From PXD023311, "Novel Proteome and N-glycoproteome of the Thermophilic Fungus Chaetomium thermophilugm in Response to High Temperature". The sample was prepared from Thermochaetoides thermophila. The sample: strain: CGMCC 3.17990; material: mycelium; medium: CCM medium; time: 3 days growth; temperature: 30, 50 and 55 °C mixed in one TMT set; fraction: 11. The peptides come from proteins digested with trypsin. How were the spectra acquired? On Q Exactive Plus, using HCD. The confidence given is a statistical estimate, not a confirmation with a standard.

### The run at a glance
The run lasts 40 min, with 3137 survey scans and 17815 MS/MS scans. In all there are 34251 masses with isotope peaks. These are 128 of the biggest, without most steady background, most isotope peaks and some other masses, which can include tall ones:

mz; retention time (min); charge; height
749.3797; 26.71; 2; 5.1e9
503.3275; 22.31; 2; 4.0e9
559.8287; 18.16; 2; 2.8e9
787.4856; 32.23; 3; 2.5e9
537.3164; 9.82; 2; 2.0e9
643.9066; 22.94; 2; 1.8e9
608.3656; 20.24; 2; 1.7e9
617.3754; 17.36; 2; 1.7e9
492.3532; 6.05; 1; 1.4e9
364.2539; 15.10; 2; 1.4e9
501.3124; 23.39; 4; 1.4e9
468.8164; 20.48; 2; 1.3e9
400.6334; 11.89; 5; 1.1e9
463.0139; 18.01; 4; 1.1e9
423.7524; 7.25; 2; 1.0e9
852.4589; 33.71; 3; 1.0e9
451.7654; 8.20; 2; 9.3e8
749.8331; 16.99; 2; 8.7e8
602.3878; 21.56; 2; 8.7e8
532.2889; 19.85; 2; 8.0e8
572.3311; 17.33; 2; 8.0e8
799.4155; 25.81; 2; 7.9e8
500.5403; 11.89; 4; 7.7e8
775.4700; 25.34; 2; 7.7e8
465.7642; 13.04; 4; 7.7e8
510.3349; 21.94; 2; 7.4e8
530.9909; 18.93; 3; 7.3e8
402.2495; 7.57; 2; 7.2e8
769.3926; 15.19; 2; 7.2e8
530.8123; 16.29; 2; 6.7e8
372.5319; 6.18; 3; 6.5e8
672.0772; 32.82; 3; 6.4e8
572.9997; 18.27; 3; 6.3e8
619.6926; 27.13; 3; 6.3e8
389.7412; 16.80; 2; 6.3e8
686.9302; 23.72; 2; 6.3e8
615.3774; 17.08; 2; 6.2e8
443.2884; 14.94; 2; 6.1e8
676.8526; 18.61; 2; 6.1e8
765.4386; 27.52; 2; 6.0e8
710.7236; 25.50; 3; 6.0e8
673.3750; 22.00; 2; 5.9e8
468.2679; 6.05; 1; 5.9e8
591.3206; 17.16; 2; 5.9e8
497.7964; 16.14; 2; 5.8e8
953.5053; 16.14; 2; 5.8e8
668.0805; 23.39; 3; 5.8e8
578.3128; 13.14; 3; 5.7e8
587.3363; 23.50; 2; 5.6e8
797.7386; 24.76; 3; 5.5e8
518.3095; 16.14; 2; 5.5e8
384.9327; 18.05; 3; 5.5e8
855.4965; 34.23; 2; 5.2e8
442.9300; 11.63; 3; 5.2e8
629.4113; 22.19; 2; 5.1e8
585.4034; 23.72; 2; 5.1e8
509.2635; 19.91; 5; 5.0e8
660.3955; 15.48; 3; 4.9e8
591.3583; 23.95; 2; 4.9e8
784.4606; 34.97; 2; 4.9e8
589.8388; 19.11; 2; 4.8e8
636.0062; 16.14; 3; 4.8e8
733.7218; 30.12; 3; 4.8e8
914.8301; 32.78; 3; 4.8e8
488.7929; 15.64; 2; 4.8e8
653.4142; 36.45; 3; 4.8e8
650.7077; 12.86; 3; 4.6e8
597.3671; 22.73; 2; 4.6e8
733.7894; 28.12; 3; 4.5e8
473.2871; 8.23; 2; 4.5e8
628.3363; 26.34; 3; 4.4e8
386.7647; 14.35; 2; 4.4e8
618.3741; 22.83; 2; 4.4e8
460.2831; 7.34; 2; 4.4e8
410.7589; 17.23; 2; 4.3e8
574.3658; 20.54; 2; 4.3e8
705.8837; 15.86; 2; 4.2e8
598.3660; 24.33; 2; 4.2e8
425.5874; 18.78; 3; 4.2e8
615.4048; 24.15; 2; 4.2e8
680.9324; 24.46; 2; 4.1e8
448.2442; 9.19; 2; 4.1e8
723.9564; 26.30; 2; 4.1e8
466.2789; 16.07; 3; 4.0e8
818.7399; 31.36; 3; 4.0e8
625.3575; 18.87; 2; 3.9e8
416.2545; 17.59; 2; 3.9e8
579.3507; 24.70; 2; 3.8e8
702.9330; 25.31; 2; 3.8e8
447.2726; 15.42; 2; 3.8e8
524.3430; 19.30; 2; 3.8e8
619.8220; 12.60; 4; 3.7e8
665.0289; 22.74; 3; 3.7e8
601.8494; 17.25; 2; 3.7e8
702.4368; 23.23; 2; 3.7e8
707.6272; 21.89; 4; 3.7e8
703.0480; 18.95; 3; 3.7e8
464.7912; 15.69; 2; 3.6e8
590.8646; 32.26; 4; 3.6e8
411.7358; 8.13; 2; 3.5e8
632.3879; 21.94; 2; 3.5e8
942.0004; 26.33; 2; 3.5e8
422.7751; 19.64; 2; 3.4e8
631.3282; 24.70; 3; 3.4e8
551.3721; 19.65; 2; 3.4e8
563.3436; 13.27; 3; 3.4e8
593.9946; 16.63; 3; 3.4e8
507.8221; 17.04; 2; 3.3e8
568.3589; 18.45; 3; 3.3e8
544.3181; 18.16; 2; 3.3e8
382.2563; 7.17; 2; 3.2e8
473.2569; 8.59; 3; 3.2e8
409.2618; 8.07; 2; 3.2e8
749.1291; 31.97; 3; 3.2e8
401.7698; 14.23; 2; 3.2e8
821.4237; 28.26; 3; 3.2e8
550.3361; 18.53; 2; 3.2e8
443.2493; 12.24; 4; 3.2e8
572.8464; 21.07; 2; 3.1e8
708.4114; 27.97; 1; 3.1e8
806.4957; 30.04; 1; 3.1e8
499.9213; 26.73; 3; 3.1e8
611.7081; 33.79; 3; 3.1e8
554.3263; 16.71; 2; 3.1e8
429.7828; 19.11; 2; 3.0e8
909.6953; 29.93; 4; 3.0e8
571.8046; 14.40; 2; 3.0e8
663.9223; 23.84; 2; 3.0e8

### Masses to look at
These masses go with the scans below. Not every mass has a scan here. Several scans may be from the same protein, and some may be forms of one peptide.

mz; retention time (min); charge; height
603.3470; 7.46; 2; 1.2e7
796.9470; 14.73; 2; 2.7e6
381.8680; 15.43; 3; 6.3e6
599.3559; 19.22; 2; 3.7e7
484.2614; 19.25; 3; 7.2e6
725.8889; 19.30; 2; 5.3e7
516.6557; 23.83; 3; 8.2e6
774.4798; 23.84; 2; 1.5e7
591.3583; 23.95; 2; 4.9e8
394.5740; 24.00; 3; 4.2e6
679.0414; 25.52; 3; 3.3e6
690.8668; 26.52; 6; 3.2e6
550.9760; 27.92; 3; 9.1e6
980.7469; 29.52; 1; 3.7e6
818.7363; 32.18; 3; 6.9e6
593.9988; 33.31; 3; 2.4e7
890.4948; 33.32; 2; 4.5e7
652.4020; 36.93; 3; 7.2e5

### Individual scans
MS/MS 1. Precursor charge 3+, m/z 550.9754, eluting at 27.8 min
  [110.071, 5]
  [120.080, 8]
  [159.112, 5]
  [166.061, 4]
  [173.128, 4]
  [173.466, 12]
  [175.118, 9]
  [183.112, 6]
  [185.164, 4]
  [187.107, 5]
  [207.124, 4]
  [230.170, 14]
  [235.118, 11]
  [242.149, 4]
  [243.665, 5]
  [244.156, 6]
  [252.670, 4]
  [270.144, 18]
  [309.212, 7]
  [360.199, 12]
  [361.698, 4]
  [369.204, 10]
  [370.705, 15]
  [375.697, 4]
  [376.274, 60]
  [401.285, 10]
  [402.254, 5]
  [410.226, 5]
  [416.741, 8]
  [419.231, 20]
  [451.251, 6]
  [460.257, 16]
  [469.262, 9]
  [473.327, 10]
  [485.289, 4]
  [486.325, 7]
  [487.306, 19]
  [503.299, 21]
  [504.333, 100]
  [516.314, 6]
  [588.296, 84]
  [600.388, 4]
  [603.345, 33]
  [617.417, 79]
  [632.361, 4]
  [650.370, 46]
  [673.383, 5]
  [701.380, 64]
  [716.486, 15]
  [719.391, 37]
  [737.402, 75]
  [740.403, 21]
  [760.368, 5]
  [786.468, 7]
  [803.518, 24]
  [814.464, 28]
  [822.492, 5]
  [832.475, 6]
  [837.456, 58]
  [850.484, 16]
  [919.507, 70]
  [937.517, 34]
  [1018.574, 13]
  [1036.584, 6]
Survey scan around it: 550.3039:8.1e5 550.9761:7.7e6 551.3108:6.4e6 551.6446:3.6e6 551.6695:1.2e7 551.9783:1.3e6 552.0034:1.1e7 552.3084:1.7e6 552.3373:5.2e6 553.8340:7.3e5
Assigned peaks:
175.118,y1 +R
401.285,y3 +LI
516.314,y4 +D
603.345,y5 +S
740.403,y6 +H
370.705,y6++
837.456,y7 +P
419.231,y7++
588.296,b3 +[TMT6plex]-GWD
701.380,b4 +L
814.464,b5 +L
361.698,y6-H2O++
410.226,y7-H2O++
673.383,a4
786.468,a5
110.071,imm(H)
230.170,intact tag
Candidates: {"[TMT6plex]-GWDLLPHSDLIR": 0.99}
Source protein: Autophagy-related protein 27 (CTHT_0007140, G0RYL7, Chaetomium thermophilum)

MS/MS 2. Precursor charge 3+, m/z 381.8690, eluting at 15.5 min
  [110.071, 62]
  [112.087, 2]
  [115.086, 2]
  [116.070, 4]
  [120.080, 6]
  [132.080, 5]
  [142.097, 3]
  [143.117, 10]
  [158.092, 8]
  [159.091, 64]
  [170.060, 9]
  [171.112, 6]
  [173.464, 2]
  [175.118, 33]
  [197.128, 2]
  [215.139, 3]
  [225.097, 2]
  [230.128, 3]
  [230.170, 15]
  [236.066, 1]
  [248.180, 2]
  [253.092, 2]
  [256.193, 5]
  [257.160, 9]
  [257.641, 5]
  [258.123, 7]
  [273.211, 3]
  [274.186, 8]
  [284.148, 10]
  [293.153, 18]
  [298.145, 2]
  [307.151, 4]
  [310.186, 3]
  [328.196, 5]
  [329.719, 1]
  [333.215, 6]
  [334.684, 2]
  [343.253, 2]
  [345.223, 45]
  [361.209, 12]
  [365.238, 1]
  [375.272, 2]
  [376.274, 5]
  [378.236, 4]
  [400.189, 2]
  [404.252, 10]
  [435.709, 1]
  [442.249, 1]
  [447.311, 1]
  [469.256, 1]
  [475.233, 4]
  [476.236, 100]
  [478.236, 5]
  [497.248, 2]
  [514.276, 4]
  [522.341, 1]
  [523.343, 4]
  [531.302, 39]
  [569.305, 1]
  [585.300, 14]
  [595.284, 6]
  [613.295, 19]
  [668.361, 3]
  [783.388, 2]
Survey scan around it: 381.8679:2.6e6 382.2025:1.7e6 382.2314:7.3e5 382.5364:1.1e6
Assigned peaks:
175.118,y1 +R
274.186,y2 +V
345.223,y3 +A
531.302,y4 +W
668.361,y5 +H
334.684,y5++
783.388,y6 +D
361.209,b1 +[TMT6plex]-M
476.236,b2 +D
613.295,b3 +H
307.151,b3++
400.189,b4++ +W
435.709,b5++ +A
158.092,y1-NH3
257.160,y2-NH3
328.196,y3-NH3
514.276,y4-NH3
257.641,y4-NH3++
595.284,b3-H2O
298.145,b3-H2O++
333.215,a1
585.300,a3
143.117,internal-AV-CO
171.112,internal-AV
225.097,internal-DH-CO
230.128,internal-WA-CO
253.092,internal-DH
258.123,internal-WA
110.071,imm(H)
112.087,imm(R-NH3)
159.091,imm(W)
230.170,intact tag
Candidates: {"[TMT6plex]-MDHWAVR": 0.99}
Source protein: Dtdp-4-dehydrorhamnose reductase-like protein (CTHT_0028600, G0S7S0, Chaetomium thermophilum)

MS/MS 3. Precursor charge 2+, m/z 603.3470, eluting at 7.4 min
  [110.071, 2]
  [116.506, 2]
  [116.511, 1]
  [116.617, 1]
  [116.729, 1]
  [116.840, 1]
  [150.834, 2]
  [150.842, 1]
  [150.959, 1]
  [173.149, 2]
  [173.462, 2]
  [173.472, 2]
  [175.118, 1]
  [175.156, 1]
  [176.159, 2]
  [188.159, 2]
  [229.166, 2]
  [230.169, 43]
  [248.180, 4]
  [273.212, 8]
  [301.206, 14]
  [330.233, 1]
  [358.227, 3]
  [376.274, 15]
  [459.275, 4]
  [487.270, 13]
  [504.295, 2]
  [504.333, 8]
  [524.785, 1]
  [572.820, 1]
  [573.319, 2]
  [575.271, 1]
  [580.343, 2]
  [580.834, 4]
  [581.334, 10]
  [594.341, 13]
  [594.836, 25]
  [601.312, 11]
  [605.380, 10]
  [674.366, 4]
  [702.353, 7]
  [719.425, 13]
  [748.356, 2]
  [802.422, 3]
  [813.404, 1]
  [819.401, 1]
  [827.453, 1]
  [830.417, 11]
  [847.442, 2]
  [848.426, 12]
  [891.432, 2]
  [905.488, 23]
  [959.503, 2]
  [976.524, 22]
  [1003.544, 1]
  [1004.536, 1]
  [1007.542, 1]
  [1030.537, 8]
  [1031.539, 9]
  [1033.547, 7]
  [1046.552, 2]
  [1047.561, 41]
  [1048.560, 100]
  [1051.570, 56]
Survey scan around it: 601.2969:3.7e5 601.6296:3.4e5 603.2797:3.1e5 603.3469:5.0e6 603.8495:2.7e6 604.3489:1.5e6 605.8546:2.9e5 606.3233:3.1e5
Assigned peaks:
376.274,y1 +K[TMT6plex]
504.333,y2 +Q
605.380,y3 +T
719.425,y4 +N
905.488,y6 +GE
301.206,b1 +[TMT6plex]-A
358.227,b2 +G
487.270,b3 +E
601.312,b4 +N
702.353,b5 +T
830.417,b6 +Q
273.212,a1
330.233,a2
459.275,a3
573.319,a4
674.366,a5
802.422,a6
594.341,precursor-H2O++
594.836,precursor-NH3++
230.169,intact tag
Candidates: {"[TMT6plex]-AGENTQK[TMT6plex]": 0.99}
Source protein: Uncharacterized protein (CTHT_0005950, G0RYA0, Chaetomium thermophilum)

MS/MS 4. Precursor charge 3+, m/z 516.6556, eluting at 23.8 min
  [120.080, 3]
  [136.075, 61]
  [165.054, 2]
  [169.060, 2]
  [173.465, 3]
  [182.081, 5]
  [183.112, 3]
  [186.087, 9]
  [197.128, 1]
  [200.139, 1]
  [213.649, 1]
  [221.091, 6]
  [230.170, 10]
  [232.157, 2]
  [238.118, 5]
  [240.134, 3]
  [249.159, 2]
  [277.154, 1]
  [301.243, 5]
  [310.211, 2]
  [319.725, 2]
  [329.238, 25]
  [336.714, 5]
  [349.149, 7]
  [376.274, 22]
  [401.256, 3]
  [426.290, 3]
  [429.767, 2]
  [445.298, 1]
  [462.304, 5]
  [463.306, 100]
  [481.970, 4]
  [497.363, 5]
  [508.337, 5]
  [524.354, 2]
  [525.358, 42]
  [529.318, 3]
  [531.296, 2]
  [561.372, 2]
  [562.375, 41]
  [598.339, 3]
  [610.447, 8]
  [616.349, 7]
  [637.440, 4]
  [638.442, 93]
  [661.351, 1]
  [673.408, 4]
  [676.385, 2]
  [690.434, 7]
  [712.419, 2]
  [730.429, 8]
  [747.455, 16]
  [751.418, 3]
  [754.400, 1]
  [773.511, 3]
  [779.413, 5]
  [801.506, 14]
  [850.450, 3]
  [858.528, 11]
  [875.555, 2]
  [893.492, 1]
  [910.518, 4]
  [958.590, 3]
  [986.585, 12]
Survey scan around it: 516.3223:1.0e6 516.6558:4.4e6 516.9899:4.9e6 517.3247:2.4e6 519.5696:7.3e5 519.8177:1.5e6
Assigned peaks:
376.274,y1 +K[TMT6plex]
463.306,y2 +S
232.157,y2++
562.375,y3 +V
690.434,y4 +Q
747.455,y5 +G
910.518,y6 +Y
329.238,b1 +[TMT6plex]-V
426.290,b2 +P
525.358,b3 +V
638.442,b4 +L
801.506,b5 +Y
858.528,b6 +G
986.585,b7 +Q
445.298,y2-H2O
673.408,y4-NH3
336.714,y4-H2O++
730.429,y5-NH3
893.492,y6-NH3
301.243,a1
497.363,a3
610.447,a4
773.511,a5
958.590,a7
186.087,internal-GQ
197.128,internal-PV
221.091,internal-YG
249.159,internal-LY-CO
277.154,internal-LY
310.211,internal-PVL
349.149,internal-YGQ
136.075,imm(Y)
230.170,intact tag
Candidates: {"[TMT6plex]-VPVLYGQVSK[TMT6plex]": 0.99}
Source protein: Dtdp-4-dehydrorhamnose reductase-like protein (CTHT_0028600, G0S7S0, Chaetomium thermophilum)

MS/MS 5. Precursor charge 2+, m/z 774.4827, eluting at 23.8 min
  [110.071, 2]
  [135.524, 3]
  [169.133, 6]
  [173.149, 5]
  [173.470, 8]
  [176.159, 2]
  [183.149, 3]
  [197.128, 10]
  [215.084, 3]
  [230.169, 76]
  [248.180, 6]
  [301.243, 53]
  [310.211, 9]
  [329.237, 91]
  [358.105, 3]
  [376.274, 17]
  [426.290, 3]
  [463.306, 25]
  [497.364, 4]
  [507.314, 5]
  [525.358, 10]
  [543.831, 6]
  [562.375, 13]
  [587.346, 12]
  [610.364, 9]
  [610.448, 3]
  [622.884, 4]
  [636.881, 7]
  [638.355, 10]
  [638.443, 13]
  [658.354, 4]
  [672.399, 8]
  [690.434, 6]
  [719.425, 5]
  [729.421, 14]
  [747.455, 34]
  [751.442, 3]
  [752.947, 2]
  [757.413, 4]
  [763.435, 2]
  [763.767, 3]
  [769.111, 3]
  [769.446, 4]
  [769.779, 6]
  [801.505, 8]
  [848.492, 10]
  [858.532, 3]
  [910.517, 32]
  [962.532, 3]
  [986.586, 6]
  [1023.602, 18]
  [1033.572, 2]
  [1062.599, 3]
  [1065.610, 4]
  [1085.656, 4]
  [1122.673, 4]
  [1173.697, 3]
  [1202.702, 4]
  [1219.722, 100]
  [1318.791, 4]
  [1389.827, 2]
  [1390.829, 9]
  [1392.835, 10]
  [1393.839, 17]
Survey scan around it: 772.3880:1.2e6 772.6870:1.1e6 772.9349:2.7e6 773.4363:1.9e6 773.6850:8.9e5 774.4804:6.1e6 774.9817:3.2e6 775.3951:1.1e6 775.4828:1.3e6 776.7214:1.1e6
Same neutral mass as scan 4, at another charge and at about the same time. The peaks in common include that scan's b6, b7, y1, y2, y3, y4, y5 and y6.
Assigned peaks:
376.274,y1 +K[TMT6plex]
463.306,y2 +S
562.375,y3 +V
690.434,y4 +Q
747.455,y5 +G
910.517,y6 +Y
1023.602,y7 +L
1122.673,y8 +V
1219.722,y9 +P
610.364,y9++
329.237,b1 +[TMT6plex]-V
426.290,b2 +P
525.358,b3 +V
638.443,b4 +L
801.505,b5 +Y
858.532,b6 +G
986.586,b7 +Q
1085.656,b8 +V
1202.702,y9-NH3
301.243,a1
497.364,a3
610.448,a4
169.133,internal-PV-CO
197.128,internal-PV
310.211,internal-PVL
658.354,internal-PVLYGQ
230.169,intact tag
Candidates: {"[TMT6plex]-VPVLYGQVSK[TMT6plex]": 0.99}
Source protein: Dtdp-4-dehydrorhamnose reductase-like protein (CTHT_0028600, G0S7S0, Chaetomium thermophilum)

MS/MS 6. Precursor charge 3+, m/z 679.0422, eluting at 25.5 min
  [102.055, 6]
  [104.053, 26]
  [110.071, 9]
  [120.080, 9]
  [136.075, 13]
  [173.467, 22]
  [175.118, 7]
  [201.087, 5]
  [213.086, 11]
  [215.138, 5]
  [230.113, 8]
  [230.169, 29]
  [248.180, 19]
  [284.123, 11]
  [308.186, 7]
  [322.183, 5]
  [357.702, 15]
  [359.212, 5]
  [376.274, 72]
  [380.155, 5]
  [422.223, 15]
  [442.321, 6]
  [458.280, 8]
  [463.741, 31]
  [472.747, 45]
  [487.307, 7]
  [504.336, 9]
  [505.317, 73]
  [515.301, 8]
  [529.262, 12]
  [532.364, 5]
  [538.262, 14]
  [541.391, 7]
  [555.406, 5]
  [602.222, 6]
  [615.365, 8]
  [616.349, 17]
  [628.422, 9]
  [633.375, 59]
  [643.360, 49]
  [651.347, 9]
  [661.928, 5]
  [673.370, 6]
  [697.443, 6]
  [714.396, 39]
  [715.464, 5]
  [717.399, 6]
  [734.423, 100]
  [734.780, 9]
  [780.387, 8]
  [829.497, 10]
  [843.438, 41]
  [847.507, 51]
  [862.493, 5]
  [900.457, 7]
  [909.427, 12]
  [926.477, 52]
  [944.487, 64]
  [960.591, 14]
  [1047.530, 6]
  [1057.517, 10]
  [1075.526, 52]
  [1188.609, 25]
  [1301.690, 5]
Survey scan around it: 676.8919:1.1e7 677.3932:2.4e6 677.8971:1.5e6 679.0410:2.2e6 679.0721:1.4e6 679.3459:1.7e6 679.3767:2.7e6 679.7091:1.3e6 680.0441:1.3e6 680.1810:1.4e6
Assigned peaks:
376.274,y1 +K[TMT6plex]
505.317,y2 +E
633.375,y3 +Q
734.423,y4 +T
847.507,y5 +L
960.591,y6 +L
359.212,b1 +[TMT6plex]-E
458.280,b2 +V
515.301,b3 +G
643.360,b4 +Q
714.396,b5 +A
843.438,b6 +E
944.487,b7 +T
1075.526,b8 +M
1188.609,b9 +L
1301.690,b10 +L
615.365,y3-H2O
616.349,y3-NH3
308.186,y3-H2O++
717.399,y4-NH3
829.497,y5-H2O
926.477,b7-H2O
1057.517,b8-H2O
487.307,a3
1047.530,a8
673.370,precursor-NH3+++
201.087,internal-AE
215.138,internal-LT
230.113,internal-TQ
102.055,imm(E)
104.053,imm(M)
230.169,intact tag
Candidates: {"[TMT6plex]-EVGQAETMLLTQEK[TMT6plex]": 0.99}
Source protein: Mitochondrial K+-H+ exchange-related-domain-containing protein (CTHT_0039170, G0S3X0, Chaetomium thermophilum)

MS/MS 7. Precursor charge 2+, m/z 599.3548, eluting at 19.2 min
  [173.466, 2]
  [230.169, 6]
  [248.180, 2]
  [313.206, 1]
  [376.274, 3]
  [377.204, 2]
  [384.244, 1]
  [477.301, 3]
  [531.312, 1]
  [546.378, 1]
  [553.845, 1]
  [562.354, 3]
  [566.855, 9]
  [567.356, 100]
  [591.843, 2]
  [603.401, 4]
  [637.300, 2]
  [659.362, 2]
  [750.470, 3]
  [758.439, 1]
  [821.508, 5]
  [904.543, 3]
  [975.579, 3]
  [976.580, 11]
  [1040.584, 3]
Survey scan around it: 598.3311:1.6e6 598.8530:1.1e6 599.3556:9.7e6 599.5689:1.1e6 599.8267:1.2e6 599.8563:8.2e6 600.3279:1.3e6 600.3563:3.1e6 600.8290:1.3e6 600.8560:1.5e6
Assigned peaks:
376.274,y1 +K[TMT6plex]
546.378,y3 +GL
603.401,y4 +G
750.470,y5 +F
821.508,y6 +A
377.204,b1 +[TMT6plex]-M[Oxidation]
384.244,b2-CH4SO
531.312,b3-CH4SO
758.439,b6-CH4SO
567.356,precursor-CH4SO++
230.169,intact tag
Candidates: {"[TMT6plex]-M[Oxidation]AFGGLK[TMT6plex]": 0.90}
Source protein: Cytochrome c (CTHT_0002850, G0RZG2, Chaetomium thermophilum)

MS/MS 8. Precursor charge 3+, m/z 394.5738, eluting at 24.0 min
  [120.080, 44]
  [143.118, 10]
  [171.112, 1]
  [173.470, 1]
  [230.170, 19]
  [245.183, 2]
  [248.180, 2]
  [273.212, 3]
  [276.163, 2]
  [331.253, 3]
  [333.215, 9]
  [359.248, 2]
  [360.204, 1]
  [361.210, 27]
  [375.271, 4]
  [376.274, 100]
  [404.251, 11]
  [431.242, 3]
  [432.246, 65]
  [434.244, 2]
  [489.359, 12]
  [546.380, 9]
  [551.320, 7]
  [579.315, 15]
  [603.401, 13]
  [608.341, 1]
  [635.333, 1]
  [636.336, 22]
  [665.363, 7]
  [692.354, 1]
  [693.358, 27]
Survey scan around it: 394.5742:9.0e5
Relative to scan 7, the neutral mass is about 16.00 Da lighter. Recurring here: scan 7's y1, y3 and y4. Shifted by that mass: that scan's b1 to 361.210.
Assigned peaks:
376.274,y1 +K[TMT6plex]
489.359,y2 +L
245.183,y2++
546.380,y3 +G
603.401,y4 +G
361.210,b1 +[TMT6plex]-M
432.246,b2 +A
579.315,b3 +F
636.336,b4 +G
693.358,b5 +G
359.248,y1-NH3
333.215,a1
404.251,a2
551.320,a3
608.341,a4
665.363,a5
143.118,internal-GL-CO
171.112,internal-GL
120.080,imm(F)
230.170,intact tag
Candidates: {"[TMT6plex]-MAFGGLK[TMT6plex]": 0.99}
Source protein: Cytochrome c (CTHT_0002850, G0RZG2, Chaetomium thermophilum)

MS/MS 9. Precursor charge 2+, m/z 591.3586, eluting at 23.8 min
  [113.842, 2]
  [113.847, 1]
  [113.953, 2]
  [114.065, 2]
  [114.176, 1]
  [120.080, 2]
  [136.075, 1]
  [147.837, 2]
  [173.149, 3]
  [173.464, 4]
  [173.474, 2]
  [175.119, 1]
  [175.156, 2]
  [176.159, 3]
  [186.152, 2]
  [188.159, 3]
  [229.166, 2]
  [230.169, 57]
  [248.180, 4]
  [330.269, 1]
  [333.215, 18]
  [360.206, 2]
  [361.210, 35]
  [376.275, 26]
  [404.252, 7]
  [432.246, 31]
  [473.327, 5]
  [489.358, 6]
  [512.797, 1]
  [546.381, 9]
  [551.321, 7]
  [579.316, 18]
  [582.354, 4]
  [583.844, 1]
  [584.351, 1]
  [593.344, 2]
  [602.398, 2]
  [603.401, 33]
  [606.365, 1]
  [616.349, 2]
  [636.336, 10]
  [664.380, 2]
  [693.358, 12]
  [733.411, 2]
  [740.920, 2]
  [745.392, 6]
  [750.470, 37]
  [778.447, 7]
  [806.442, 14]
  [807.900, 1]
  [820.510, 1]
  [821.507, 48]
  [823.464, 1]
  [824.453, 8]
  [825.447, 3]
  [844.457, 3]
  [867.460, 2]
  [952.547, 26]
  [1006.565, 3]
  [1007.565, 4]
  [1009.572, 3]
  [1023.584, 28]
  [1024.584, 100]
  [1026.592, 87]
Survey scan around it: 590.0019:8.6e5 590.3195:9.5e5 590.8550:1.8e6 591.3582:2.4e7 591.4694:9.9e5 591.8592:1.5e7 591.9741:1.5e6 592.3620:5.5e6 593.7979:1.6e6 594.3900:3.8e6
Same neutral mass as scan 8, at another charge and at about the same time. The peaks in common include scan 8's b2, b3, b4, b5, y1, y2, y3 and y4.
Assigned peaks:
376.275,y1 +K[TMT6plex]
489.358,y2 +L
546.381,y3 +G
603.401,y4 +G
750.470,y5 +F
821.507,y6 +A
361.210,b1 +[TMT6plex]-M
432.246,b2 +A
579.316,b3 +F
636.336,b4 +G
693.358,b5 +G
806.442,b6 +L
333.215,a1
404.252,a2
551.321,a3
778.447,a6
582.354,precursor-H2O++
120.080,imm(F)
230.169,intact tag
Candidates: {"[TMT6plex]-MAFGGLK[TMT6plex]": 0.99}
Source protein: Cytochrome c (CTHT_0002850, G0RZG2, Chaetomium thermophilum)

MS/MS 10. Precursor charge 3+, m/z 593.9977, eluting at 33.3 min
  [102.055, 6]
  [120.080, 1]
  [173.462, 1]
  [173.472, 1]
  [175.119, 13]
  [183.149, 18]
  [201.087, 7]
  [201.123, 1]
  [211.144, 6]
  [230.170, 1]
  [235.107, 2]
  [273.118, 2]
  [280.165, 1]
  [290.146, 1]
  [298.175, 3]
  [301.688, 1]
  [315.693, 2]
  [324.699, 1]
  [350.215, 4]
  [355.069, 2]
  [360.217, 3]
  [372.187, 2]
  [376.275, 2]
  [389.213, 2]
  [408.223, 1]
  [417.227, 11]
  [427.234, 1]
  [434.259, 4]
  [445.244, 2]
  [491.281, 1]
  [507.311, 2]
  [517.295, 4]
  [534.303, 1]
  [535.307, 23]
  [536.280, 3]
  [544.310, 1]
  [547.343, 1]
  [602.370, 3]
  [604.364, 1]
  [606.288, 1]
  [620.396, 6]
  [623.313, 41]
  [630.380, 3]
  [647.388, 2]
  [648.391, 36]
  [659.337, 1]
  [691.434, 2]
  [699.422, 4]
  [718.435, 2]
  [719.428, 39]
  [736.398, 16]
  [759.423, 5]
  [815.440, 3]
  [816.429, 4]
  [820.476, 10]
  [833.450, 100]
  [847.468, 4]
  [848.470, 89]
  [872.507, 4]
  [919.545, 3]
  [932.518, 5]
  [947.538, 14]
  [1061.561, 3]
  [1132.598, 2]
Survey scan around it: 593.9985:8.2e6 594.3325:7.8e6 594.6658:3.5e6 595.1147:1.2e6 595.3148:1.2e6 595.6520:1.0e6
Assigned peaks:
175.119,y1 +R
290.146,y2 +D
389.213,y3 +V
536.280,y4 +F
623.313,y5 +S
736.398,y6 +I
833.450,y7 +P
417.227,y7++
932.518,y8 +V
1061.561,y9 +E
1132.598,y10 +A
434.259,b2 +[TMT6plex]-GF
535.307,b3 +T
648.391,b4 +I
719.428,b5 +A
848.470,b6 +E
947.538,b7 +V
273.118,y2-NH3
372.187,y3-NH3
606.288,y5-NH3
815.440,y7-H2O
816.429,y7-NH3
408.223,y7-H2O++
517.295,b3-H2O
630.380,b4-H2O
507.311,a3
620.396,a4
691.434,a5
820.476,a6
919.545,a7
183.149,internal-PI-CO
201.087,internal-AE
201.123,internal-IS
211.144,internal-PI
235.107,internal-SF
280.165,internal-PIS-H2O
298.175,internal-PIS
445.244,internal-PISF
544.310,internal-PISFV
659.337,internal-PISFVD
102.055,imm(E)
120.080,imm(F)
230.170,intact tag
Candidates: {"[TMT6plex]-GFTIAEVPISFVDR": 0.99}
Source protein: Dolichol-phosphate mannosyltransferase subunit 1 (CTHT_0030470, G0S3S5, Chaetomium thermophilum)
Likely interfering peptide: [TMT6plex]-FGLPDLPLPPEK[TMT6plex], charge 3, m/z 594.36; its peaks: y1 376.275, b3 547.343, y3 602.370, y4 699.422, b5 759.423, b6 872.507

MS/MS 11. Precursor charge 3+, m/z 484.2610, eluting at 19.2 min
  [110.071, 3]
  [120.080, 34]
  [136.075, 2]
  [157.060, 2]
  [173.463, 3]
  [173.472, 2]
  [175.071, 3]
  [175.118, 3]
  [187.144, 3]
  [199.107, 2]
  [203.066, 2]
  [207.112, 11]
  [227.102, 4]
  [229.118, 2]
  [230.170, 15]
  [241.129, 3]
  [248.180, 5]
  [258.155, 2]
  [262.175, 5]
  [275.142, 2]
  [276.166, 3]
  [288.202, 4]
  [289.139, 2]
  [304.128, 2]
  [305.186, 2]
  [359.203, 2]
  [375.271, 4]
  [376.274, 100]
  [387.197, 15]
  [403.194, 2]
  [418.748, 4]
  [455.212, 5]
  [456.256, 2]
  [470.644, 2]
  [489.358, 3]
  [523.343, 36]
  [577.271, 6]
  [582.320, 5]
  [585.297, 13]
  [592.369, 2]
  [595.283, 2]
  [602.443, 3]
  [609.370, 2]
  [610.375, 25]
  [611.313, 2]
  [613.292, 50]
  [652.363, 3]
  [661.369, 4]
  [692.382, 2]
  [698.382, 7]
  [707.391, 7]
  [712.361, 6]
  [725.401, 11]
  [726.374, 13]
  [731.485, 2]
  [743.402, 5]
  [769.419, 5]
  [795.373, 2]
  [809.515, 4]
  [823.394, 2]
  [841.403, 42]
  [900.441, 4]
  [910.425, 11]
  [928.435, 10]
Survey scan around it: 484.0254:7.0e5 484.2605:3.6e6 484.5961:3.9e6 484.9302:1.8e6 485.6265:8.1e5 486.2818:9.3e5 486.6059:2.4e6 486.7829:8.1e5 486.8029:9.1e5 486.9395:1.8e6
Assigned peaks:
376.274,y1 +K[TMT6plex]
523.343,y2 +F
262.175,y2++
610.375,y3 +S
725.401,y4 +D
661.369,y9++
387.197,b3 +[Acetyl]-STR
613.292,b5 +PE
726.374,b6 +L
841.403,b7 +D
928.435,b8 +S
592.369,y3-H2O
707.391,y4-H2O
652.363,y9-H2O++
595.283,b5-H2O
823.394,b7-H2O
910.425,b8-H2O
359.203,a3
585.297,a5
698.382,a6
900.441,a8
175.071,internal-DS-CO
199.107,internal-PE-CO
203.066,internal-DS
227.102,internal-PE
229.118,internal-LD
258.155,internal-TR
455.212,internal-PELD
120.080,imm(F)
230.170,intact tag
Candidates: {"[Acetyl]-STRPELDSFK[TMT6plex]": 0.99}
Source protein: Uncharacterized protein (CTHT_0018540, G0S2U7, Chaetomium thermophilum)

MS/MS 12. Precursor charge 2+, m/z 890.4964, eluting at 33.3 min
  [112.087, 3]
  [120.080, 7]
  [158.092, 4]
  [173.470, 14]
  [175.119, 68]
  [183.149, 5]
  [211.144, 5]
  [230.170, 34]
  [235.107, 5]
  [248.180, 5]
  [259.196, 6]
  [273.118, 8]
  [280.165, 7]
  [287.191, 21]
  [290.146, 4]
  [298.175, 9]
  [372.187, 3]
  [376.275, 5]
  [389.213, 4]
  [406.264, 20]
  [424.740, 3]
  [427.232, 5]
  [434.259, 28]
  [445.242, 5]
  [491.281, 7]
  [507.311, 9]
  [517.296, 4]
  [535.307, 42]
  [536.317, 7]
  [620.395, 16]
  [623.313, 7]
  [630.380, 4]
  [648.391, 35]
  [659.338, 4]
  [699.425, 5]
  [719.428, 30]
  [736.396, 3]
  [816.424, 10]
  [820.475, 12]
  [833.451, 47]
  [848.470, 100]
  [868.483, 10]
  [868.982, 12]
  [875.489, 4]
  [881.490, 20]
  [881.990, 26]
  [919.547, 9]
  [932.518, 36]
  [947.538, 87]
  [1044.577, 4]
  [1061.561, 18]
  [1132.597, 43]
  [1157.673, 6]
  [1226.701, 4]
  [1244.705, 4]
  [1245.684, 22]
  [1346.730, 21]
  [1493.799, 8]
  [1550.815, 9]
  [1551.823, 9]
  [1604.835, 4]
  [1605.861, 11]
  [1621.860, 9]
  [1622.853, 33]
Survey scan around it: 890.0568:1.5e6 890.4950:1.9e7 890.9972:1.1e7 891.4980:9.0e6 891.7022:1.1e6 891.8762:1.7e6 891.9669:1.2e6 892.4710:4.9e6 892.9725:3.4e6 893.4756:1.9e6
The same neutral mass as scan 10, in a different charge state and at about the same time. Shared peaks include scan 10's y2, y3, y5, y6, y7, y8, y9 and y10.
Assigned peaks:
175.119,y1 +R
290.146,y2 +D
389.213,y3 +V
623.313,y5 +SF
736.396,y6 +I
833.451,y7 +P
932.518,y8 +V
1061.561,y9 +E
1132.597,y10 +A
1245.684,y11 +I
1346.730,y12 +T
1493.799,y13 +F
287.191,b1 +[TMT6plex]-G
434.259,b2 +F
535.307,b3 +T
648.391,b4 +I
719.428,b5 +A
848.470,b6 +E
947.538,b7 +V
1157.673,b9 +PI
1244.705,b10 +S
1605.861,b13 +FVD
158.092,y1-NH3
273.118,y2-NH3
372.187,y3-NH3
816.424,y7-NH3
517.296,b3-H2O
630.380,b4-H2O
1226.701,b10-H2O
259.196,a1
406.264,a2
507.311,a3
620.395,a4
820.475,a6
919.547,a7
881.490,precursor-H2O++
183.149,internal-PI-CO
211.144,internal-PI
235.107,internal-SF
280.165,internal-PIS-H2O
298.175,internal-PIS
445.242,internal-PISF
659.338,internal-PISFVD
112.087,imm(R-NH3)
120.080,imm(F)
230.170,intact tag
881.990,precursor-H2O++ isotope
Candidates: {"[TMT6plex]-GFTIAEVPISFVDR": 0.99}
Source protein: Dolichol-phosphate mannosyltransferase subunit 1 (CTHT_0030470, G0S3S5, Chaetomium thermophilum)

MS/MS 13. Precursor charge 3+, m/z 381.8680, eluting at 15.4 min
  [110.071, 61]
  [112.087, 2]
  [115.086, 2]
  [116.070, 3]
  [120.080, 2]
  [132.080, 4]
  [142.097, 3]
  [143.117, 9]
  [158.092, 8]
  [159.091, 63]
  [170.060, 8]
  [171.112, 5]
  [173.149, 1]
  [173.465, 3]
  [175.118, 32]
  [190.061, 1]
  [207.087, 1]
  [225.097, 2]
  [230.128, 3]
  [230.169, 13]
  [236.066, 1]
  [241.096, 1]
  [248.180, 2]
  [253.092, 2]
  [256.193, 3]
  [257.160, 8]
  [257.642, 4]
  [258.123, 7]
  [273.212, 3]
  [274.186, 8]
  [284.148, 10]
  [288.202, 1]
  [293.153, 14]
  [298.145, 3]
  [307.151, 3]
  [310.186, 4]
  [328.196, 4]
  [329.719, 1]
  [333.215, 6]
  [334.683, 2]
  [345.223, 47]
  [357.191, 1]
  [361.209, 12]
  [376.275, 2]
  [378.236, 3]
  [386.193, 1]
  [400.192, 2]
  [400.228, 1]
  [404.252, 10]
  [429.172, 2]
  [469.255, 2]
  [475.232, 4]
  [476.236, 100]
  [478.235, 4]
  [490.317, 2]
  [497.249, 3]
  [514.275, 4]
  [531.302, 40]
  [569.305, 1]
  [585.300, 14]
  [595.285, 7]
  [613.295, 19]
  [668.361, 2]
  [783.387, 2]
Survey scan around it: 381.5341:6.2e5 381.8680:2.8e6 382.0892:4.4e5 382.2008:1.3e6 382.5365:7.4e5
Same precursor as scan 2 and at about the same time. Recurring here: scan 2's b4++, y1, y2, y3, y4, y5, y5++ and y6.
Assigned peaks:
175.118,y1 +R
274.186,y2 +V
345.223,y3 +A
531.302,y4 +W
668.361,y5 +H
334.683,y5++
783.387,y6 +D
361.209,b1 +[TMT6plex]-M
476.236,b2 +D
613.295,b3 +H
307.151,b3++
400.192,b4++ +W
158.092,y1-NH3
257.160,y2-NH3
328.196,y3-NH3
514.275,y4-NH3
257.642,y4-NH3++
595.285,b3-H2O
298.145,b3-H2O++
333.215,a1
585.300,a3
143.117,internal-AV-CO
171.112,internal-AV
225.097,internal-DH-CO
230.128,internal-WA-CO
253.092,internal-DH
258.123,internal-WA
357.191,internal-WAV
110.071,imm(H)
112.087,imm(R-NH3)
159.091,imm(W)
230.169,intact tag
Candidates: {"[TMT6plex]-MDHWAVR": 0.99}
Source protein: Dtdp-4-dehydrorhamnose reductase-like protein (CTHT_0028600, G0S7S0, Chaetomium thermophilum)

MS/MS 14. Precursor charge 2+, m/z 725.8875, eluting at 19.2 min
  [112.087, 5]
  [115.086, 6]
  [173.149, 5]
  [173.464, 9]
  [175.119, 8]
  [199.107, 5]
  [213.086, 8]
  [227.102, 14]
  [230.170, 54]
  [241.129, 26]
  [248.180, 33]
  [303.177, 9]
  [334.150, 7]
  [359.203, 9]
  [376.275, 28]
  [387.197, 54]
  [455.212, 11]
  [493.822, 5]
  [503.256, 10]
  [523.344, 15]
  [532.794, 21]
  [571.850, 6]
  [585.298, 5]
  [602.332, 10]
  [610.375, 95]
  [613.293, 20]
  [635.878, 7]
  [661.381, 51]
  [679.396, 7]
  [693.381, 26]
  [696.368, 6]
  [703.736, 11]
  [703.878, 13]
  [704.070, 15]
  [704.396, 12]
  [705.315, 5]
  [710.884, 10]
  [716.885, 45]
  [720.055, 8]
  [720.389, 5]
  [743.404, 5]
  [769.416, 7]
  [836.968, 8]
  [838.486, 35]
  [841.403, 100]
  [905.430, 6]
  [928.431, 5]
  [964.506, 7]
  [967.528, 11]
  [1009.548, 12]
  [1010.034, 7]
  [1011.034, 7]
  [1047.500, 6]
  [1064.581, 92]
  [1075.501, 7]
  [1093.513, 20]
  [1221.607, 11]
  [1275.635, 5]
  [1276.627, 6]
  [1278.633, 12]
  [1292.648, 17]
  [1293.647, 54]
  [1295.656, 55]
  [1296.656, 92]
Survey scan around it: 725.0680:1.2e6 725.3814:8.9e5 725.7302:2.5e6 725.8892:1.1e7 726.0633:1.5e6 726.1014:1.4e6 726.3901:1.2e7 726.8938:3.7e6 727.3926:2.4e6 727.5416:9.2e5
Same neutral mass as scan 11, at another charge and at about the same time. Shared peaks include that scan's b3, b5, b7, b8, y1, y2 and y3.
Assigned peaks:
376.275,y1 +K[TMT6plex]
523.344,y2 +F
610.375,y3 +S
838.486,y5 +LD
967.528,y6 +E
1064.581,y7 +P
532.794,y7++
387.197,b3 +[Acetyl]-STR
613.293,b5 +PE
841.403,b7 +LD
928.431,b8 +S
1075.501,b9 +F
602.332,y8-NH3++
213.086,b2-H2O
359.203,a3
585.298,a5
716.885,precursor-H2O++
199.107,internal-PE-CO
227.102,internal-PE
455.212,internal-PELD
112.087,imm(R-NH3)
230.170,intact tag
Candidates: {"[Acetyl]-STRPELDSFK[TMT6plex]": 0.99}
Source protein: Uncharacterized protein (CTHT_0018540, G0S2U7, Chaetomium thermophilum)

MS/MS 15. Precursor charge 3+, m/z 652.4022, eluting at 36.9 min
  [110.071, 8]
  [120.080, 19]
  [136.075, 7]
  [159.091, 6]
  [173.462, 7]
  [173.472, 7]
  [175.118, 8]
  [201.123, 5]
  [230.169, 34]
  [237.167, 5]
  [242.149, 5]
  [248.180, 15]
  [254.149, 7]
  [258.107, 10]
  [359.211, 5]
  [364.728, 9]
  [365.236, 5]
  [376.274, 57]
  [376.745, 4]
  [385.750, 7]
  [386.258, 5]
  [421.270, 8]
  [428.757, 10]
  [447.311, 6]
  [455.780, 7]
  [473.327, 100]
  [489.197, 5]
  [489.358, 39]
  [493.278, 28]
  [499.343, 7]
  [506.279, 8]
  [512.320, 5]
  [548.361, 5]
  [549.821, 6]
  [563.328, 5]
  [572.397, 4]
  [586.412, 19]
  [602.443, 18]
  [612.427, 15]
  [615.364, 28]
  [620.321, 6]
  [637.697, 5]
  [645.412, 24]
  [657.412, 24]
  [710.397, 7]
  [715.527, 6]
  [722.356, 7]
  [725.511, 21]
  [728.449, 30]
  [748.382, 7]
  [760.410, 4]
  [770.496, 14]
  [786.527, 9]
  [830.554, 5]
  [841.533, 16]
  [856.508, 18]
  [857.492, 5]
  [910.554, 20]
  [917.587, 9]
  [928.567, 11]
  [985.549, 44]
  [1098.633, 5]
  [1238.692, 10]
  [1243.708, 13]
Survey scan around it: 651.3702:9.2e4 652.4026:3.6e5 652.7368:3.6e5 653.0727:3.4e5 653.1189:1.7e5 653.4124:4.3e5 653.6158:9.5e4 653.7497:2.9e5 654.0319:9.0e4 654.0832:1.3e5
Assigned peaks:
376.274,y1 +K[TMT6plex]
473.327,y2 +P
237.167,y2++
586.412,y3 +L
786.527,y5 +SL
615.364,b4
728.449,b5 +L
856.508,b6 +Q
985.549,b7 +E
1098.633,b8 +I
1238.692,b10-H2O
230.169,intact tag
Candidates: {"[TMT6plex]-INSALQEIASLLPK[TMT6plex]": 0.99}
Source protein: BHLH domain-containing protein (CTHT_0059650, G0SET6, Chaetomium thermophilum)

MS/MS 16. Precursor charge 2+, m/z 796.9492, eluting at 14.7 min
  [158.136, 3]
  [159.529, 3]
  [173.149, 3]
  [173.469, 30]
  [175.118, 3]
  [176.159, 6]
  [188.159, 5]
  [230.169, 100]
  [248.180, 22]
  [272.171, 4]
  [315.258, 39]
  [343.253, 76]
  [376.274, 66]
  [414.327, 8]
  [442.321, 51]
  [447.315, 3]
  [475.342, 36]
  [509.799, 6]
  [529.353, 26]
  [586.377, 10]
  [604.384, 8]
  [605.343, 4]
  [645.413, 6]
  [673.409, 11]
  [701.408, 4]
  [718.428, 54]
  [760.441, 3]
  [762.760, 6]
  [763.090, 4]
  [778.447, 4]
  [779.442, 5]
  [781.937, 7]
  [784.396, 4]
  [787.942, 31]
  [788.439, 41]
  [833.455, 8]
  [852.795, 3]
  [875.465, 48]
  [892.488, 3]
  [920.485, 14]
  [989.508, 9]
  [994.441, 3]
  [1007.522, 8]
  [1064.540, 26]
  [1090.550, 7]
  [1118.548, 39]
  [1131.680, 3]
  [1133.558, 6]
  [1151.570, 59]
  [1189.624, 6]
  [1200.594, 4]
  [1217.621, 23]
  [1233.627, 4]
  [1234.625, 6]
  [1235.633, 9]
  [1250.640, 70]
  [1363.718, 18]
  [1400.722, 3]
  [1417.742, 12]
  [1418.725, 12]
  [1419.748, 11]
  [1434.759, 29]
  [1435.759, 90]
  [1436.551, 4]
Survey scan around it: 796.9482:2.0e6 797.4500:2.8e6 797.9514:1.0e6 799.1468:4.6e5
Assigned peaks:
376.274,y1 +K[TMT6plex]
475.342,y2 +V
604.384,y3 +E
718.428,y4 +N
833.455,y5 +D
920.485,y6 +S
1007.522,y7 +S
1064.540,y8 +G
1151.570,y9 +S
1250.640,y10 +V
343.253,b1 +[TMT6plex]-I
442.321,b2 +V
529.353,b3 +S
586.377,b4 +G
673.409,b5 +S
760.441,b6 +S
875.465,b7 +D
989.508,b8 +N
1118.548,b9 +E
1217.621,b10 +V
701.408,y4-NH3
1133.558,y9-H2O
1200.594,b10-NH3
315.258,a1
414.327,a2
645.413,a5
1090.550,a9
1189.624,a10
787.942,precursor-H2O++
788.439,precursor-NH3++
230.169,intact tag
Candidates: {"[TMT6plex]-IVSGSSDNEVK[TMT6plex]": 0.99}
Source protein: F-box domain-containing protein (CTHT_0019790, G0S361, Chaetomium thermophilum)

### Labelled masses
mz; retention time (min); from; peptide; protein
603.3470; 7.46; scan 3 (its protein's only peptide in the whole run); [TMT6plex]-AGENTQK[TMT6plex]; Uncharacterized protein (G0RYA0) (rests on one peptide)
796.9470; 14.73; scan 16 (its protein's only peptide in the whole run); [TMT6plex]-IVSGSSDNEVK[TMT6plex]; F-box domain-containing protein (G0S361) (rests on one peptide)
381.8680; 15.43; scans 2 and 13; [TMT6plex]-MDHWAVR; Dtdp-4-dehydrorhamnose reductase-like protein (G0S7S0)
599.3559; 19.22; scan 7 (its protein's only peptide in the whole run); [TMT6plex]-M[Oxidation]AFGGLK[TMT6plex]; Cytochrome c (G0RZG2) (rests on one peptide)
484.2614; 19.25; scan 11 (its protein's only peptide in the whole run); [Acetyl]-STRPELDSFK[TMT6plex]; Uncharacterized protein (G0S2U7) (rests on one peptide)
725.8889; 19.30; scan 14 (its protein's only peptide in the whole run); [Acetyl]-STRPELDSFK[TMT6plex]; Uncharacterized protein (G0S2U7) (rests on one peptide)
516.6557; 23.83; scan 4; [TMT6plex]-VPVLYGQVSK[TMT6plex]; Dtdp-4-dehydrorhamnose reductase-like protein (G0S7S0)
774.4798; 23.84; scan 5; [TMT6plex]-VPVLYGQVSK[TMT6plex]; Dtdp-4-dehydrorhamnose reductase-like protein (G0S7S0)
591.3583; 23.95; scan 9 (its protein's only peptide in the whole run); [TMT6plex]-MAFGGLK[TMT6plex]; Cytochrome c (G0RZG2) (rests on one peptide)
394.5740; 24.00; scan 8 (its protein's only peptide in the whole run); [TMT6plex]-MAFGGLK[TMT6plex]; Cytochrome c (G0RZG2) (rests on one peptide)
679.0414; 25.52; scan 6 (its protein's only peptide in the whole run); [TMT6plex]-EVGQAETMLLTQEK[TMT6plex]; Mitochondrial K+-H+ exchange-related-domain-containing protein (G0S3X0) (rests on one peptide)
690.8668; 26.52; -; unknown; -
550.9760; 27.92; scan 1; [TMT6plex]-GWDLLPHSDLIR; Autophagy-related protein 27 (G0RYL7)
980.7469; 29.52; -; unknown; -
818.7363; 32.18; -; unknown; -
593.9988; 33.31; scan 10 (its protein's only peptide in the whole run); [TMT6plex]-GFTIAEVPISFVDR; Dolichol-phosphate mannosyltransferase subunit 1 (G0S3S5) (rests on one peptide)
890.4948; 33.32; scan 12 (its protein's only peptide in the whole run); [TMT6plex]-GFTIAEVPISFVDR; Dolichol-phosphate mannosyltransferase subunit 1 (G0S3S5) (rests on one peptide)
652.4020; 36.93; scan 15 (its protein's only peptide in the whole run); [TMT6plex]-INSALQEIASLLPK[TMT6plex]; BHLH domain-containing protein (G0SET6) (rests on one peptide)

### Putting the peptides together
- Scans 2, 4, 5 and 13: 2 peptides of Dtdp-4-dehydrorhamnose reductase-like protein (CTHT_0028600, G0S7S0, Chaetomium thermophilum). These scans cover residues 167-176 and 205-211 of its 322 residues.